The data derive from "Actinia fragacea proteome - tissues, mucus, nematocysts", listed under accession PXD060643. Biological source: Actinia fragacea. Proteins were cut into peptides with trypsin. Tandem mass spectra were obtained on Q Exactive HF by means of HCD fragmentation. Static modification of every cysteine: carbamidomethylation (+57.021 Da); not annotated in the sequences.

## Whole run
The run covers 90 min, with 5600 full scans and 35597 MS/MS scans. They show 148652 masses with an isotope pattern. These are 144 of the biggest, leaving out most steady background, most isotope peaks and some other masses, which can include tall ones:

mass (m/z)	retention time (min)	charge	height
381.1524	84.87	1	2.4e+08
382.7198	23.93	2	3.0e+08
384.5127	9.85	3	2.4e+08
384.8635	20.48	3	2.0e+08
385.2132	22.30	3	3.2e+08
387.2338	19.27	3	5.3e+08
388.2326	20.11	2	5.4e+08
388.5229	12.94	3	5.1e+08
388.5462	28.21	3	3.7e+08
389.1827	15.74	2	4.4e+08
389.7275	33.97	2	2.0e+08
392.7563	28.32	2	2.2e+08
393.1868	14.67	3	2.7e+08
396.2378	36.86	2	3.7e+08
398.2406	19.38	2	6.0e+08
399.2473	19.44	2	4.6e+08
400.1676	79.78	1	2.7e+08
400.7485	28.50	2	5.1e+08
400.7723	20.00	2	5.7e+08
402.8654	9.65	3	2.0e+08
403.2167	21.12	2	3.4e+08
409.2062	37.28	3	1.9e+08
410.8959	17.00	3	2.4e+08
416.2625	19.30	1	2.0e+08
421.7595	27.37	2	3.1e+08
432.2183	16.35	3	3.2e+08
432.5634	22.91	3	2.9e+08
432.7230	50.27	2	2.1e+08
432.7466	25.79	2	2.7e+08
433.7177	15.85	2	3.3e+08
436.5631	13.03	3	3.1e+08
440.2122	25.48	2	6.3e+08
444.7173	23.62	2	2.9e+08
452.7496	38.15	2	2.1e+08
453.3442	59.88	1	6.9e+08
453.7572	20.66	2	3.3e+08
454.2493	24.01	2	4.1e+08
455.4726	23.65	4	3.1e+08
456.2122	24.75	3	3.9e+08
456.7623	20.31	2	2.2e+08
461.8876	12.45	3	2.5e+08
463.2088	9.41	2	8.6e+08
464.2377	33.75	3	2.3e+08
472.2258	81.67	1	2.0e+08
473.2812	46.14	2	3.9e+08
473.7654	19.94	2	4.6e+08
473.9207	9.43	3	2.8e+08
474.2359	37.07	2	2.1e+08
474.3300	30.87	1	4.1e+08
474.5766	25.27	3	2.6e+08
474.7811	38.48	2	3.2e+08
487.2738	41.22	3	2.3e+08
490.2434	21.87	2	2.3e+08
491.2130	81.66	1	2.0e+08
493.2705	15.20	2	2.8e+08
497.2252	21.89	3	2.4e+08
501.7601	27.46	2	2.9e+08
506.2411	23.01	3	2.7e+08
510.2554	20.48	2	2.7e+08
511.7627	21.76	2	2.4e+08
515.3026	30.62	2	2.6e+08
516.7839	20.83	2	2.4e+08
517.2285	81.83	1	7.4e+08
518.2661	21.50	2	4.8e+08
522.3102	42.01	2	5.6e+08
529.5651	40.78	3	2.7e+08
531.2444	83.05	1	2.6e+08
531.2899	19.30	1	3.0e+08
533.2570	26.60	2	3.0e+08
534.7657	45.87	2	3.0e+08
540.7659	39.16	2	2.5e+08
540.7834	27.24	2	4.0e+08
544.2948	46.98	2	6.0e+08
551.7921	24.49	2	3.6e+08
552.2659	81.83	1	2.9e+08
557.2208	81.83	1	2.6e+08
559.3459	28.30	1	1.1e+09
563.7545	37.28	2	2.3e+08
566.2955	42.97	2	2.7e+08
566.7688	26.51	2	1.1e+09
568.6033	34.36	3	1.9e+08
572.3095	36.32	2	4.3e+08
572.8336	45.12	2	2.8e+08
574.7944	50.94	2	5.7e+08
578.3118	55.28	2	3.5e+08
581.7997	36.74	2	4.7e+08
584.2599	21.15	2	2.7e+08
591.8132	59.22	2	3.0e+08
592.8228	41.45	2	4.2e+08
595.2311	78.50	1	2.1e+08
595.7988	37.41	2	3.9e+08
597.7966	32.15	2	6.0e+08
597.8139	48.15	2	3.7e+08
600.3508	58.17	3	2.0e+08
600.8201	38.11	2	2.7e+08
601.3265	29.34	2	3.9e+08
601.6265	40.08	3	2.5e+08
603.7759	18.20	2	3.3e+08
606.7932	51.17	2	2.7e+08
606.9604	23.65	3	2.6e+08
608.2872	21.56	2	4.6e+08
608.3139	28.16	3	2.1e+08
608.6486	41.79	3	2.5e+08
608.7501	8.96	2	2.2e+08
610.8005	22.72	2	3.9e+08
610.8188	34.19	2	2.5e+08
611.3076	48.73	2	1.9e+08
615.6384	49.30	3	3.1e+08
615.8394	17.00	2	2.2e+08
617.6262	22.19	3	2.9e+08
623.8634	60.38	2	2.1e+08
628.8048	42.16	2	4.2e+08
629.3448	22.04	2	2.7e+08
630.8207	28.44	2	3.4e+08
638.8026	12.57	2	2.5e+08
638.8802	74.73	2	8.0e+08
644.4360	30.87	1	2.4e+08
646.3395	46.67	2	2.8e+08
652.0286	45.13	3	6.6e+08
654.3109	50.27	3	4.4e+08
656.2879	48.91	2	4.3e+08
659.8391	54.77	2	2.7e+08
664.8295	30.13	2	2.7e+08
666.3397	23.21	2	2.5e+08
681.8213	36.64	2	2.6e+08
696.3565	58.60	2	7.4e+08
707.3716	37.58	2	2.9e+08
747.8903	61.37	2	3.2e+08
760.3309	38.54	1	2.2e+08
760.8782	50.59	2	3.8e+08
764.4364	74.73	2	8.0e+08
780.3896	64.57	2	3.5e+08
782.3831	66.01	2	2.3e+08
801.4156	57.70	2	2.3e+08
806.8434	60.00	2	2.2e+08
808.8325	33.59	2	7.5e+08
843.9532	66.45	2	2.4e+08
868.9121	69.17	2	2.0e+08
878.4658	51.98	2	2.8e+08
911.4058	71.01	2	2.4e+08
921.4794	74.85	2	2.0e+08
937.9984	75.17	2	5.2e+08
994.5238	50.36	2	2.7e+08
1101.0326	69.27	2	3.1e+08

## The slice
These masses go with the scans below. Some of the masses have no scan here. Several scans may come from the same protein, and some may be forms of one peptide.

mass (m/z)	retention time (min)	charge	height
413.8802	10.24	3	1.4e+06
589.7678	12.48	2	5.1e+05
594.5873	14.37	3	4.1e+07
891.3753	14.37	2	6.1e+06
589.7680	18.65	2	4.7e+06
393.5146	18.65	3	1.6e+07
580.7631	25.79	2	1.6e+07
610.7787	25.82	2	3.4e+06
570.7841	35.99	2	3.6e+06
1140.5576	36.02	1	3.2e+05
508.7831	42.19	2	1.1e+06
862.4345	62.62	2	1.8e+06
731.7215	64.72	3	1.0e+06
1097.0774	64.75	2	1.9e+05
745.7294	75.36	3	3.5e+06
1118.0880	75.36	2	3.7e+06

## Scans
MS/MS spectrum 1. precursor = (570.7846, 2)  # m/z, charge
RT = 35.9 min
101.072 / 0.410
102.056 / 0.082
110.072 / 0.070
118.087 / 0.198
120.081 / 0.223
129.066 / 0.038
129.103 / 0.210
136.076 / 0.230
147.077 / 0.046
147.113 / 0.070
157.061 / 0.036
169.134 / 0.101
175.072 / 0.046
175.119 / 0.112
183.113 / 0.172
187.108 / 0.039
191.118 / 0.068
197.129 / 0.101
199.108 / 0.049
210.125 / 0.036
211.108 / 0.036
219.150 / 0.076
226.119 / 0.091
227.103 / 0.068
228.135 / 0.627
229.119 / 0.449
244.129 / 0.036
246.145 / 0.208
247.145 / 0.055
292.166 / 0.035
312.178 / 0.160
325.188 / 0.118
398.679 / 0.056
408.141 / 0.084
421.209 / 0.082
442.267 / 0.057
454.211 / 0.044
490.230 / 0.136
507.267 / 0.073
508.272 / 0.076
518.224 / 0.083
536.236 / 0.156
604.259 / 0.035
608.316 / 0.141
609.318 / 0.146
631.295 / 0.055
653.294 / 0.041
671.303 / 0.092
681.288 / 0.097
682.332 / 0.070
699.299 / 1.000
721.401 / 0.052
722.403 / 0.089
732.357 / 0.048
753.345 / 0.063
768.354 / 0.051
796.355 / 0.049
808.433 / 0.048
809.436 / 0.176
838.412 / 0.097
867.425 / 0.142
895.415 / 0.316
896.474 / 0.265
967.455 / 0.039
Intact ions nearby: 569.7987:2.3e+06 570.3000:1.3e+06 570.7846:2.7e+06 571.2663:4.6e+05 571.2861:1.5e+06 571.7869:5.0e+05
Proposed sequence: KYEDYPVQV (99%)
Source protein: ZP domain-containing protein-like (LOC116286477, A0A6P8H8V9, Actinia tenebrosa)
Interpreted peaks: 101.072: Q immonium | 102.056: E immonium | 118.087: y1 | 136.076: Y immonium | 228.135: y2-H2O | 229.119: y2-NH3 | 246.145: y2 | 292.166: b2 | 325.188: int PVQ | 398.679: b6²⁺ | 408.141: int YED | 421.209: b3 | 442.267: y4 | 518.224: b4-H2O | 536.236: b4 | 671.303: a5 | 681.288: b5-H2O | 699.299: b5 | 768.354: a6 | 796.355: b6 | 867.425: a7 | 895.415: b7

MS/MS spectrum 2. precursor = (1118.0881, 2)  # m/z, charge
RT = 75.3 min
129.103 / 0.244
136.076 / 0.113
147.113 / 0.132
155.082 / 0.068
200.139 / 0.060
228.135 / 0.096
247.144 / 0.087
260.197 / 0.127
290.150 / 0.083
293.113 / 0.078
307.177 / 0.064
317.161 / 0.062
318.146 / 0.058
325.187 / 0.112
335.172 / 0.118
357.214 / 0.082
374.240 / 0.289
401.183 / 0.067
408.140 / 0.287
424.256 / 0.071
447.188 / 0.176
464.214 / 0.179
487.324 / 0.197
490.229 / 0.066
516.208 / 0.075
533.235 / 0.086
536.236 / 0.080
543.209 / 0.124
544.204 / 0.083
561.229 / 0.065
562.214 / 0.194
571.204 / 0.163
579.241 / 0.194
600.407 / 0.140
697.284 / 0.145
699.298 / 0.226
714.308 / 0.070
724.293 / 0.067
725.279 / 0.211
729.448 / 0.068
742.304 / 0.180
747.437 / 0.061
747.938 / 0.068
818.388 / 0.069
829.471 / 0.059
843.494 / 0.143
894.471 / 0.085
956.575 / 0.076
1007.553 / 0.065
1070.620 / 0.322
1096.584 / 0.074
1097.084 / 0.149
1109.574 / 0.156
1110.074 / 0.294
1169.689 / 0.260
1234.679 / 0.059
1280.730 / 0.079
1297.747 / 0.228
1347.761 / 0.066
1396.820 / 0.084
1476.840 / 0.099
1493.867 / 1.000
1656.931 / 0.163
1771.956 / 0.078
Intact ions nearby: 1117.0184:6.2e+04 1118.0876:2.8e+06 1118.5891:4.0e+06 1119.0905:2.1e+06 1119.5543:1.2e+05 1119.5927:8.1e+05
Proposed sequence: (carb)-KYEDYPVQVNLNELLNIK (90%)
Source protein: ZP domain-containing protein-like (LOC116286477, A0A6P8H8V9, Actinia tenebrosa)
Interpreted peaks: 129.103: y1-H2O | 136.076: Y immonium | 147.113: y1 | 200.139: int VQ-CO | 228.135: int VQ | 260.197: y2 | 293.113: int YE | 307.177: a2 | 317.161: b2-H2O | 318.146: b2-NH3 | 325.187: int PVQ | 335.172: b2 | 357.214: y3-NH3 | 374.240: y3 | 408.140: int YED | 424.256: int PVQV | 447.188: b3-NH3 | 464.214: b3 | 487.324: y4 | 561.229: b4-H2O | 562.214: b4-NH3 | 571.204: int YEDY | 579.241: b4 | 600.407: y5 | 714.308: a5 | 724.293: b5-H2O | 725.279: b5-NH3 | 729.448: y6 | 742.304: b5 | 747.437: y13²⁺ | 747.938: y13²⁺ M+1 | 818.388: b13²⁺ | 843.494: y7 | 956.575: y8 | 1070.620: y9 | 1109.574: precursor-NH3²⁺ | 1110.074: precursor-NH3²⁺ M+1 | 1169.689: y10 | 1280.730: y11-NH3 | 1297.747: y11 | 1396.820: y12 | 1476.840: y13-NH3 | 1493.867: y13 | 1656.931: y14 | 1771.956: y15

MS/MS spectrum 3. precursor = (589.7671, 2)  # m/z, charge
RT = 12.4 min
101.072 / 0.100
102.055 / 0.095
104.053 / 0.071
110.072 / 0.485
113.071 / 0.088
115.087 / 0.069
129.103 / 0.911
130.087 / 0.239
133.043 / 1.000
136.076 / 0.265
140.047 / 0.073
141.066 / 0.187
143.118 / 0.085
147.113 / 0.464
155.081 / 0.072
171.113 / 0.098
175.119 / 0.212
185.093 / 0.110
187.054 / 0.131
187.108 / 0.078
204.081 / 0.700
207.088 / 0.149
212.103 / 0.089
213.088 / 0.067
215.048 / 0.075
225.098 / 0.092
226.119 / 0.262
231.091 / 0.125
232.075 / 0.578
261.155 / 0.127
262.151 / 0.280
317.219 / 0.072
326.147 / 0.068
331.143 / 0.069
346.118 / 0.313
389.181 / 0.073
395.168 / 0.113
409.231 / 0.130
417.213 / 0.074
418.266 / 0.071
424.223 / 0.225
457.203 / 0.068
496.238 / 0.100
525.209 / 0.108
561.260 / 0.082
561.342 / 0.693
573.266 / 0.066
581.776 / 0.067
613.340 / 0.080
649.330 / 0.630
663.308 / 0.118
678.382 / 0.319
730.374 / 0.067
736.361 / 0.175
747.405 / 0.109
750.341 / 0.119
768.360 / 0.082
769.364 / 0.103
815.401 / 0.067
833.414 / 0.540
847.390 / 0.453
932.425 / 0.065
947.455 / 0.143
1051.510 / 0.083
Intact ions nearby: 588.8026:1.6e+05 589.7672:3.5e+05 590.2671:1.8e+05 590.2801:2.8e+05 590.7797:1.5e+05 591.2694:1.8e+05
Proposed sequence: CANPSPQYGGK (99%)
Source protein: Coadhesin-like (LOC116302354, A0A6P8IM78, Actinia tenebrosa)
Interpreted peaks: 101.072: Q immonium | 129.103: y1-H2O | 130.087: y1-NH3 | 133.043: a1 | 136.076: Y immonium | 147.113: y1 | 185.093: int PS | 187.108: y2-NH3 | 204.081: a2 | 212.103: int NP | 226.119: int PQ | 232.075: b2 | 261.155: y3 | 346.118: b3 | 389.181: int PQY | 417.213: y8²⁺ | 424.223: y4 | 573.266: int PSPQY | 649.330: y6 | 736.361: y7 | 815.401: y8-H2O | 833.414: y8 | 947.455: y9

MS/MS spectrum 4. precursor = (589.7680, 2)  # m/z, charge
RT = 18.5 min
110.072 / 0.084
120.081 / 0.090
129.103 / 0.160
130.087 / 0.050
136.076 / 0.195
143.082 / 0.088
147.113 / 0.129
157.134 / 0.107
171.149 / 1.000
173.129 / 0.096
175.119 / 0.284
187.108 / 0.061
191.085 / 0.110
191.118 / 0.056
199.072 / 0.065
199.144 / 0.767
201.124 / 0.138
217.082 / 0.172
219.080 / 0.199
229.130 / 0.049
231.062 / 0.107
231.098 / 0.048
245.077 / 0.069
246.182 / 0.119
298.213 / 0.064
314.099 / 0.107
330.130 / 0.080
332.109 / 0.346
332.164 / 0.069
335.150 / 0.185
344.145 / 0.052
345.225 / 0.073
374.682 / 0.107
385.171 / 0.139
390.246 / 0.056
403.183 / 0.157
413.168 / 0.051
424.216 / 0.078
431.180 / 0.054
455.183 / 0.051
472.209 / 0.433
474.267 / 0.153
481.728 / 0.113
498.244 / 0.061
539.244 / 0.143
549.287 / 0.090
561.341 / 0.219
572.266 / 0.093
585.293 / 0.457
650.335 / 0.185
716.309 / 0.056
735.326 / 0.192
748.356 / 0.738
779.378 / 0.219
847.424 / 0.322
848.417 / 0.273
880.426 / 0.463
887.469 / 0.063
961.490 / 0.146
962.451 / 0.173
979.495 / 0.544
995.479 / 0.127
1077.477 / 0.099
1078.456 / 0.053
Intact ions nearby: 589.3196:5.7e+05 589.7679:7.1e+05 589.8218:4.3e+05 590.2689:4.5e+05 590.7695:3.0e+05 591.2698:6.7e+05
Proposed sequence: TN(deam)DVYLHCR (99%)
Source protein: ZP domain-containing protein-like (LOC116286477, A0A6P8H8V9, Actinia tenebrosa)
Interpreted peaks: 110.072: H immonium | 136.076: Y immonium | 175.119: y1 | 199.072: b2-H2O | 217.082: b2 | 314.099: b3-H2O | 330.130: int N(deam)DV | 332.109: b3 | 335.150: y2 | 374.682: y5²⁺ | 403.183: a4 | 413.168: b4-H2O | 424.216: y6²⁺ | 431.180: b4 | 455.183: y3-NH3 | 472.209: y3 | 481.728: y7²⁺ | 539.244: y8²⁺ | 585.293: y4 | 748.356: y5 | 847.424: y6 | 962.451: y7 | 1077.477: y8

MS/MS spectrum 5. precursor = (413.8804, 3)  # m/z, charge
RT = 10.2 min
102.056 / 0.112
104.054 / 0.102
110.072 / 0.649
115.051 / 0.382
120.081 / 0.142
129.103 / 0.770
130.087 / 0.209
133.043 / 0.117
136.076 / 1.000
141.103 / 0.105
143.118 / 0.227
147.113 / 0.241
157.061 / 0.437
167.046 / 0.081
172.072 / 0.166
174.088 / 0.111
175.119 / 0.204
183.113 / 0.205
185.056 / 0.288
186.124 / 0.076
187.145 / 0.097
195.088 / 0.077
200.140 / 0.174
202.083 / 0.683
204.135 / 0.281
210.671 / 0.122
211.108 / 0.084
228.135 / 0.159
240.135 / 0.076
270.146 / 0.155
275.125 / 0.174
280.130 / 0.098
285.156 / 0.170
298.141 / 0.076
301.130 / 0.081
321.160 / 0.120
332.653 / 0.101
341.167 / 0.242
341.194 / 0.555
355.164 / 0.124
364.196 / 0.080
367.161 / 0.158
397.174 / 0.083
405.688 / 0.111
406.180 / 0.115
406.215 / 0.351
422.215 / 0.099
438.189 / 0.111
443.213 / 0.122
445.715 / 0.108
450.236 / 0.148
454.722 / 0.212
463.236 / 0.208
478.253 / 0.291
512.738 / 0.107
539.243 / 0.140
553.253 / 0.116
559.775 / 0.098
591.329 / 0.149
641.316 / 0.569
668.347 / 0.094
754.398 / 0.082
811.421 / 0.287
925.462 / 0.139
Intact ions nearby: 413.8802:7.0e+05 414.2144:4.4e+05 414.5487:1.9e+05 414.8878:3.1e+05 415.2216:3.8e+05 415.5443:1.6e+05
Proposed sequence: no confident match

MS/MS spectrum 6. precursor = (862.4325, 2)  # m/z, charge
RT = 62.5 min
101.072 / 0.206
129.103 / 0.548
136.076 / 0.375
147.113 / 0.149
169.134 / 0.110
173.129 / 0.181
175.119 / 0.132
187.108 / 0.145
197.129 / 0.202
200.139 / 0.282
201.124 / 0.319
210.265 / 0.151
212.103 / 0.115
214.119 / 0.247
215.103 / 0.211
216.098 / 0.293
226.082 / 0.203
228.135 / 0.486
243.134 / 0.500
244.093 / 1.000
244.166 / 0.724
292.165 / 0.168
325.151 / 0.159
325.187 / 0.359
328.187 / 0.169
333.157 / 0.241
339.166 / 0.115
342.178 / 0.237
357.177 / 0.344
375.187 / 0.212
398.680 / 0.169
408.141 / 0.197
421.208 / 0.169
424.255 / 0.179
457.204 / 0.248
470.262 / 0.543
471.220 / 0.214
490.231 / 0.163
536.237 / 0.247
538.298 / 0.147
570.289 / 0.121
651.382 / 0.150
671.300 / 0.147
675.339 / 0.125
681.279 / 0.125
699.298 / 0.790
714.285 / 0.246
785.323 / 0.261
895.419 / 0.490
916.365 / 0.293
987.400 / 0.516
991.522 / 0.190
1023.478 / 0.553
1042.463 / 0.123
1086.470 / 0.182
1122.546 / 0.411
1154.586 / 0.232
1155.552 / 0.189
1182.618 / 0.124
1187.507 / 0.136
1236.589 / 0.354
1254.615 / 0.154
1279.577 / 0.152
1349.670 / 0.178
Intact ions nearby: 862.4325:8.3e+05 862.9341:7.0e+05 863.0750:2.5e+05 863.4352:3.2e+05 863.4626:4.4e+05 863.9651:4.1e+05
Against scan 1, this peptide measures about 583.30 Da heavier. Recurring here: scan 1's b2, b3, b4, b5 and b7.
Proposed sequence: KYEDYPVQVNLNEL (99%)
Source protein: ZP domain-containing protein-like (LOC116286477, A0A6P8H8V9, Actinia tenebrosa)
Interpreted peaks: 101.072: Q immonium | 136.076: Y immonium | 243.134: y2-H2O | 292.165: b2 | 325.187: int PVQ | 342.178: int QVN | 357.177: y3-H2O | 375.187: y3 | 408.141: int YED | 421.208: b3 | 424.255: int PVQV | 470.262: y4-H2O | 471.220: int NLNE | 536.237: b4 | 538.298: int PVQVN | 651.382: int PVQVNL | 671.300: a5 | 675.339: b11²⁺ | 699.298: b5 | 895.419: b7 | 1023.478: b8 | 1122.546: b9 | 1236.589: b10 | 1349.670: b11

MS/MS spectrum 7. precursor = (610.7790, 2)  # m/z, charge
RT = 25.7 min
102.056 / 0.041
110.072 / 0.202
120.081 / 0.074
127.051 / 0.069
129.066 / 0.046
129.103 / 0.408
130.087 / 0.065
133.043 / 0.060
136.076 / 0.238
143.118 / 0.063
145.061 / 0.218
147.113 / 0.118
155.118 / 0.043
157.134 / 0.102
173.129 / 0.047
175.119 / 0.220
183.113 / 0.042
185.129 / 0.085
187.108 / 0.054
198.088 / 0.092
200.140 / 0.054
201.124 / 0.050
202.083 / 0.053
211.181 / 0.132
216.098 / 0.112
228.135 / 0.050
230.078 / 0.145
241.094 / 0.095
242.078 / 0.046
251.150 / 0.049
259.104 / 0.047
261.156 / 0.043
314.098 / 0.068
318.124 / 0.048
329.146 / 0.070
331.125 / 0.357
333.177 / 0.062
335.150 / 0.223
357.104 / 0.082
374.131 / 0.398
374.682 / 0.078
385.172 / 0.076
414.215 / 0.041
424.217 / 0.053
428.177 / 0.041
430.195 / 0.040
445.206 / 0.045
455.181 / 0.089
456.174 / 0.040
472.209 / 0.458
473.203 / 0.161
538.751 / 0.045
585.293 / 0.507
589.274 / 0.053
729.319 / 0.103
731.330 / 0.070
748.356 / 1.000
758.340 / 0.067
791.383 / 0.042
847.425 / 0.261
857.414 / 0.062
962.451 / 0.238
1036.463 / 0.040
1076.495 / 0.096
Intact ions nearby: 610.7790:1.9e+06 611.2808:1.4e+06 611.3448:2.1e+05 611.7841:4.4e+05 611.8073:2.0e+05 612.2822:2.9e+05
Relative to scan 4, the neutral mass is about 42.02 Da heavier. Recurring here: scan 4's y2, y3, y4, y5, y5²⁺, y6, y6²⁺ and y7. Moved by the same mass: scan 4's b2 to 259.104, b3 to 374.131, b4 to 473.203.
Proposed sequence: (carb)-TNDVYLHCR (90%)
Source protein: ZP domain-containing protein-like (LOC116286477, A0A6P8H8V9, Actinia tenebrosa)
Interpreted peaks: 110.072: H immonium | 133.043: C(cam) immonium | 136.076: Y immonium | 145.061: b1 | 175.119: y1 | 202.083: int ND-CO | 230.078: int ND | 241.094: b2-H2O | 242.078: b2-NH3 | 251.150: int LH | 259.104: b2 | 318.124: y2-NH3 | 329.146: int NDV | 335.150: y2 | 357.104: b3-NH3 | 374.131: b3 | 374.682: y5²⁺ | 414.215: int YLH | 424.217: y6²⁺ | 445.206: a4 | 456.174: b4-NH3 | 472.209: y3 | 473.203: b4 | 538.751: y8²⁺ | 585.293: y4 | 731.330: b6-H2O | 748.356: y5 | 847.425: y6 | 962.451: y7 | 1076.495: y8

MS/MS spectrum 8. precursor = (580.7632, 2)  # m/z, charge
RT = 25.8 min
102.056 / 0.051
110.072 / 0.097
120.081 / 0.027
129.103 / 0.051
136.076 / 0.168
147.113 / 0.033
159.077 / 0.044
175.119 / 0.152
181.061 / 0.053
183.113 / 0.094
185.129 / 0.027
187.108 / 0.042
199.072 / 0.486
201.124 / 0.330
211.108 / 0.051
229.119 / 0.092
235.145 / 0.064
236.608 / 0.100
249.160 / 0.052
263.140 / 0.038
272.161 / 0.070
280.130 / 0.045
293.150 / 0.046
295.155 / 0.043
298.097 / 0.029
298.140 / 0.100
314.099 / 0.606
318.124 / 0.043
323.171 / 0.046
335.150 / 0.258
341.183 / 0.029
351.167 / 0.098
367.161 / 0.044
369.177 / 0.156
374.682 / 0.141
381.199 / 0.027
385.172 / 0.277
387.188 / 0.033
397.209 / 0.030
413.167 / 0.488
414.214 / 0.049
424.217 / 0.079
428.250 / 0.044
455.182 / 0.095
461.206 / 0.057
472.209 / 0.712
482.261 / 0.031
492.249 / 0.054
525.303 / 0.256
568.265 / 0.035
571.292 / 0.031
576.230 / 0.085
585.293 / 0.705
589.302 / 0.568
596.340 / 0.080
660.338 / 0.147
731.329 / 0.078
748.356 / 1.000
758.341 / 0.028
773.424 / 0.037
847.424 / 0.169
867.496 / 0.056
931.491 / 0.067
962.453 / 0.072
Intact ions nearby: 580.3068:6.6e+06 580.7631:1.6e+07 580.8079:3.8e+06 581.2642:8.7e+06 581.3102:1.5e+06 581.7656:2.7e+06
Compared with scan 4, this peptide measures about 18.01 Da lighter. Recurring here: that scan's y2, y3, y4, y5, y5²⁺, y6, y6²⁺ and y7. Shifted by that mass: scan 4's b2 to 199.072, b3 to 314.099, b4 to 413.167.
Proposed sequence: TN(-nh3)DVYLHCR (75%)
Source protein: ZP domain-containing protein-like (LOC116286477, A0A6P8H8V9, Actinia tenebrosa), if the peptide is right
Interpreted peaks: 110.072: H immonium | 136.076: Y immonium | 175.119: y1 | 181.061: b2-H2O | 199.072: b2 | 235.145: int VY-CO | 263.140: int VY | 293.150: y4²⁺ | 298.097: int HC | 314.099: b3 | 318.124: y2-NH3 | 335.150: y2 | 374.682: y5²⁺ | 385.172: a4 | 413.167: b4 | 414.214: int YLH | 424.217: y6²⁺ | 455.182: y3-NH3 | 472.209: y3 | 568.265: y4-NH3 | 576.230: b5 | 585.293: y4 | 731.329: y5-NH3 | 748.356: y5 | 847.424: y6 | 962.453: y7

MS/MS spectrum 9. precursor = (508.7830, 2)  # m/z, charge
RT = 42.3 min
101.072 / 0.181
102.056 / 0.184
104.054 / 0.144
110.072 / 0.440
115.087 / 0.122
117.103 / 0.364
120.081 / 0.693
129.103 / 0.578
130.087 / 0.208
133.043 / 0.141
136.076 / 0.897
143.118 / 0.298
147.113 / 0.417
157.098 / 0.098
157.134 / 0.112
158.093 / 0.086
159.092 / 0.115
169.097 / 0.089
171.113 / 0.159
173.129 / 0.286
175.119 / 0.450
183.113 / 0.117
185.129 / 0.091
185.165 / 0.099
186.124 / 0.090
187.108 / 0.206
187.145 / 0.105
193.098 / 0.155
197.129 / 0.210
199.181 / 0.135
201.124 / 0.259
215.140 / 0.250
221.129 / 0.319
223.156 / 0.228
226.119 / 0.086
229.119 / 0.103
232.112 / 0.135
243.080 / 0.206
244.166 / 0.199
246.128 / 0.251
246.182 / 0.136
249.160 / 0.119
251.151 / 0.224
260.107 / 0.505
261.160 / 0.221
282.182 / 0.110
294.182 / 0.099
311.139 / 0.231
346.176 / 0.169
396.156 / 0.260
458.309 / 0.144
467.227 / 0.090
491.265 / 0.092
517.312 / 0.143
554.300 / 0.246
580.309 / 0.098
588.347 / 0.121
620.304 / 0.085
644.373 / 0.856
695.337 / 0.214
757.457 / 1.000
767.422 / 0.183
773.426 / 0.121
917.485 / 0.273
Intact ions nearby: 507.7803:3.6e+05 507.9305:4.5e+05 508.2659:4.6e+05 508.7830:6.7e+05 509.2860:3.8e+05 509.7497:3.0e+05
Proposed sequence: VCLGEVLAR (99%)
Source protein: Steroid 21-hydroxylase (LOC116300467, A0A6P8IAL8, Actinia tenebrosa)
Interpreted peaks: 102.056: E immonium | 133.043: C(cam) immonium | 158.093: y1-NH3 | 175.119: y1 | 232.112: a2 | 260.107: b2 | 294.182: y5²⁺ | 458.309: y4 | 644.373: y6 | 757.457: y7 | 917.485: y8

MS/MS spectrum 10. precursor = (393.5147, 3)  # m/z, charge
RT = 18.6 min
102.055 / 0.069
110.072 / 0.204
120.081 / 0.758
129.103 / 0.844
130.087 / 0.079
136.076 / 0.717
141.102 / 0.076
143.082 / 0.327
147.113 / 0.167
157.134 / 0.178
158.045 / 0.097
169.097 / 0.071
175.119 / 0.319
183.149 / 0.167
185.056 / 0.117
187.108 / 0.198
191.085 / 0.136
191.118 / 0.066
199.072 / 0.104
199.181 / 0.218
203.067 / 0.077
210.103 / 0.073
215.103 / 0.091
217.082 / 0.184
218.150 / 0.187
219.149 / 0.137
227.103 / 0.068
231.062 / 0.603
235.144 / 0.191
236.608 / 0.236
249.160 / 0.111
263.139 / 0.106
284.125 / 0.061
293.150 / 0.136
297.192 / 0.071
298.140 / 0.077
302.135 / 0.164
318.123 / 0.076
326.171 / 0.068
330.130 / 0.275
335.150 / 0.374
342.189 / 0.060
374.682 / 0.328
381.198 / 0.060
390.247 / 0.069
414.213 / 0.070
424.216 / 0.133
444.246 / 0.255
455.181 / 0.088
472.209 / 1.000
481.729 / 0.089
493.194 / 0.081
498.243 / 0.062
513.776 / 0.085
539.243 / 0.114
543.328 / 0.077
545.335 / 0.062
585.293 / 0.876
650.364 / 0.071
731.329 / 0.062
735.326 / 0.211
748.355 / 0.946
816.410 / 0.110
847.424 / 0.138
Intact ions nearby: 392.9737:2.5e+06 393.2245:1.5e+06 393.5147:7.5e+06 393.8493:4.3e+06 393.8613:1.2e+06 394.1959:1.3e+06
The same neutral mass as scan 4, at another charge and at about the same time. The peaks in common include that scan's y3, y4, y5, y5²⁺, y6, y6²⁺, y7²⁺ and y8²⁺.
Proposed sequence: TN(deam)DVYLHCR (99%)
Source protein: ZP domain-containing protein-like (LOC116286477, A0A6P8H8V9, Actinia tenebrosa)
Interpreted peaks: 110.072: H immonium | 136.076: Y immonium | 175.119: y1 | 187.108: int DV-CO | 199.072: b2-H2O | 203.067: int N(deam)D-CO | 215.103: int DV | 217.082: b2 | 231.062: int N(deam)D | 235.144: int VY-CO | 236.608: y3²⁺ | 263.139: int VY | 293.150: y4²⁺ | 318.123: y2-NH3 | 330.130: int N(deam)DV | 335.150: y2 | 374.682: y5²⁺ | 414.213: int YLH | 424.216: y6²⁺ | 455.181: y3-NH3 | 472.209: y3 | 481.729: y7²⁺ | 493.194: int N(deam)DVY | 539.243: y8²⁺ | 585.293: y4 | 731.329: y5-NH3 | 748.355: y5 | 847.424: y6

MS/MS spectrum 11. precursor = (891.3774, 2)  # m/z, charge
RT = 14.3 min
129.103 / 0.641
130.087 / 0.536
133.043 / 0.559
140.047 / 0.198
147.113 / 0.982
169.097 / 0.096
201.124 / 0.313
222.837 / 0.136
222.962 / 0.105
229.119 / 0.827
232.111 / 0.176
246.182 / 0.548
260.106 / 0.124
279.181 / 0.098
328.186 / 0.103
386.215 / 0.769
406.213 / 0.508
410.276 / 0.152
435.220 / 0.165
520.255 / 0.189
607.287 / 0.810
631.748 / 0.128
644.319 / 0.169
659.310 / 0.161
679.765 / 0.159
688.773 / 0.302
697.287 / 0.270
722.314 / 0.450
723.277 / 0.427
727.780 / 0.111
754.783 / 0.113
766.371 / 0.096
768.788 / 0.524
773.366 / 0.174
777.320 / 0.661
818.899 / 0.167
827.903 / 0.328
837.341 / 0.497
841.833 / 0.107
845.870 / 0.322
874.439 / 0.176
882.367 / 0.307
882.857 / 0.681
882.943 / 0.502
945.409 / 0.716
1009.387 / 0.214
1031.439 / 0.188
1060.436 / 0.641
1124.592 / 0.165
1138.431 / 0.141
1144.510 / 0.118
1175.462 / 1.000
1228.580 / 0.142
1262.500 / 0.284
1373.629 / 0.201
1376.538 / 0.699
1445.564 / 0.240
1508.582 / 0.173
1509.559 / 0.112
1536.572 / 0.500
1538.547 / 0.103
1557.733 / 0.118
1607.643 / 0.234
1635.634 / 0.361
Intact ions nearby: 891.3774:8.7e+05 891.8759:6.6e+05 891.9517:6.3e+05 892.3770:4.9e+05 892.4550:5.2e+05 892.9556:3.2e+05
Proposed sequence: VEVCREGDDN(deam)SNCVK (99%)
Source protein: ZP domain-containing protein-like (LOC116286477, A0A6P8H8V9, Actinia tenebrosa)
Interpreted peaks: 129.103: y1-H2O | 130.087: y1-NH3 | 133.043: C(cam) immonium | 147.113: y1 | 201.124: a2 | 229.119: b2 | 232.111: int VC-CO | 246.182: y2 | 260.106: int VC | 328.186: b3 | 406.213: y3 | 520.255: y4 | 607.287: y5 | 631.748: b11²⁺ | 644.319: b5 | 679.765: b12-H2O²⁺ | 688.773: b12²⁺ | 722.314: y6 | 727.780: y12²⁺ | 768.788: b13²⁺ | 773.366: b6 | 777.320: y13²⁺ | 837.341: y7 | 841.833: y14²⁺ | 882.367: precursor-H2O²⁺ | 882.857: precursor-NH3²⁺ | 945.409: b8 | 1009.387: y9 | 1060.436: b9 | 1138.431: y10 | 1175.462: b10 | 1262.500: b11 | 1376.538: b12 | 1508.582: a13 | 1536.572: b13 | 1607.643: a14 | 1635.634: b14

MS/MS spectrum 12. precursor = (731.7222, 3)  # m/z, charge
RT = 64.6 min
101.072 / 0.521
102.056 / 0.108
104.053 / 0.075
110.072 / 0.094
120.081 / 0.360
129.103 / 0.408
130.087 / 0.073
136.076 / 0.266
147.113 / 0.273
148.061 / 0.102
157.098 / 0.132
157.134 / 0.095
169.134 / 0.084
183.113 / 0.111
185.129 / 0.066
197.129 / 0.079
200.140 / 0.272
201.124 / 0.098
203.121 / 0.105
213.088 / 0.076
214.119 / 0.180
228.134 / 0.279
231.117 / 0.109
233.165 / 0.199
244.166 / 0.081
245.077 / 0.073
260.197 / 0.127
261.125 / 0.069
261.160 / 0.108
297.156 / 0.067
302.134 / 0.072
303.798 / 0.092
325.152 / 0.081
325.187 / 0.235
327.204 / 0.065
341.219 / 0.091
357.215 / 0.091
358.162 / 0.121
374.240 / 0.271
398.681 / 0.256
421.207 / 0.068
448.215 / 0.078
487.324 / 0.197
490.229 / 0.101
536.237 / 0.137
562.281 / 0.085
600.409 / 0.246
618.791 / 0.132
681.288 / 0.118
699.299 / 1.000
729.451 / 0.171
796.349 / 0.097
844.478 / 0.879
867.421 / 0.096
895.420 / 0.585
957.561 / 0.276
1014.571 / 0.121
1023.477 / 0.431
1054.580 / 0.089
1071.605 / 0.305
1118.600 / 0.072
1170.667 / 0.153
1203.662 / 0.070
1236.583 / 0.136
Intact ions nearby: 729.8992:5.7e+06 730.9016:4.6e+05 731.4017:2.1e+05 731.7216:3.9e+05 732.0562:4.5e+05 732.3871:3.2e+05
Compared with scan 2, the neutral mass is about 42.02 Da lighter. Shared peaks include scan 2's y1, y2, y3, y4, y5 and y6.
Proposed sequence: KYEDYPVQVNLN(deam)ELLNIK (99%)
Source protein: ZP domain-containing protein-like (LOC116286477, A0A6P8H8V9, Actinia tenebrosa)
Interpreted peaks: 101.072: Q immonium | 102.056: E immonium | 129.103: y1-H2O | 130.087: y1-NH3 | 136.076: Y immonium | 147.113: y1 | 169.134: int PV-CO | 197.129: int PV | 200.140: int VQ-CO | 214.119: int VN | 228.134: int VQ | 244.166: y4²⁺ | 245.077: int ED | 260.197: y2 | 261.125: int YP | 325.187: int PVQ | 327.204: int VQV | 341.219: int LLN | 357.215: y3-NH3 | 358.162: int LN(deam)E | 374.240: y3 | 398.681: b6²⁺ | 421.207: b3 | 448.215: b7²⁺ | 487.324: y4 | 536.237: b4 | 600.409: y5 | 618.791: b10²⁺ | 681.288: b5-H2O | 699.299: b5 | 729.451: y6 | 796.349: b6 | 844.478: y7 | 867.421: a7 | 895.420: b7 | 957.561: y8 | 1023.477: b8 | 1054.580: y9-NH3 | 1071.605: y9 | 1170.667: y10 | 1236.583: b10

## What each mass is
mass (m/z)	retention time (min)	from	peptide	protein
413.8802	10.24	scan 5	no label	-
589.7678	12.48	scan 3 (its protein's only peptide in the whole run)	CANPSPQYGGK	Coadhesin-like (A0A6P8IM78) (rests on one peptide)
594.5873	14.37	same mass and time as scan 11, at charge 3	VEVCREGDDN(deam)SNCVK	ZP domain-containing protein-like (A0A6P8H8V9)
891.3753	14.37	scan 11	VEVCREGDDN(deam)SNCVK	ZP domain-containing protein-like (A0A6P8H8V9)
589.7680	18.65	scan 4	TN(deam)DVYLHCR	ZP domain-containing protein-like (A0A6P8H8V9)
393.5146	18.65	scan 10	TN(deam)DVYLHCR	ZP domain-containing protein-like (A0A6P8H8V9)
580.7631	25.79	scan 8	TN(-nh3)DVYLHCR (uncertain)	ZP domain-containing protein-like (A0A6P8H8V9), if the peptide is right
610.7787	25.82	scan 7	(carb)-TNDVYLHCR	ZP domain-containing protein-like (A0A6P8H8V9)
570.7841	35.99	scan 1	KYEDYPVQV	ZP domain-containing protein-like (A0A6P8H8V9)
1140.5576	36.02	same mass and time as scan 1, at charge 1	KYEDYPVQV	ZP domain-containing protein-like (A0A6P8H8V9)
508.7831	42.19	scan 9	VCLGEVLAR	Steroid 21-hydroxylase (A0A6P8IAL8)
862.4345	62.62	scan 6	KYEDYPVQVNLNEL	ZP domain-containing protein-like (A0A6P8H8V9)
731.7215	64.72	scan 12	KYEDYPVQVNLN(deam)ELLNIK	ZP domain-containing protein-like (A0A6P8H8V9)
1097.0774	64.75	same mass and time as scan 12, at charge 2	KYEDYPVQVNLN(deam)ELLNIK	ZP domain-containing protein-like (A0A6P8H8V9)
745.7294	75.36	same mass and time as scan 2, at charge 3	(carb)-KYEDYPVQVNLNELLNIK	ZP domain-containing protein-like (A0A6P8H8V9)
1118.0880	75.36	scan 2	(carb)-KYEDYPVQVNLNELLNIK	ZP domain-containing protein-like (A0A6P8H8V9)

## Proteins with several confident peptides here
- Scans 1, 2, 4, 6, 7, 10, 11 and 12: 5 peptides of ZP domain-containing protein-like (LOC116286477, A0A6P8H8V9, Actinia tenebrosa). These scans cover residues 188-205 and 275-298 of its 392 residues. Scan 8 may belong here too.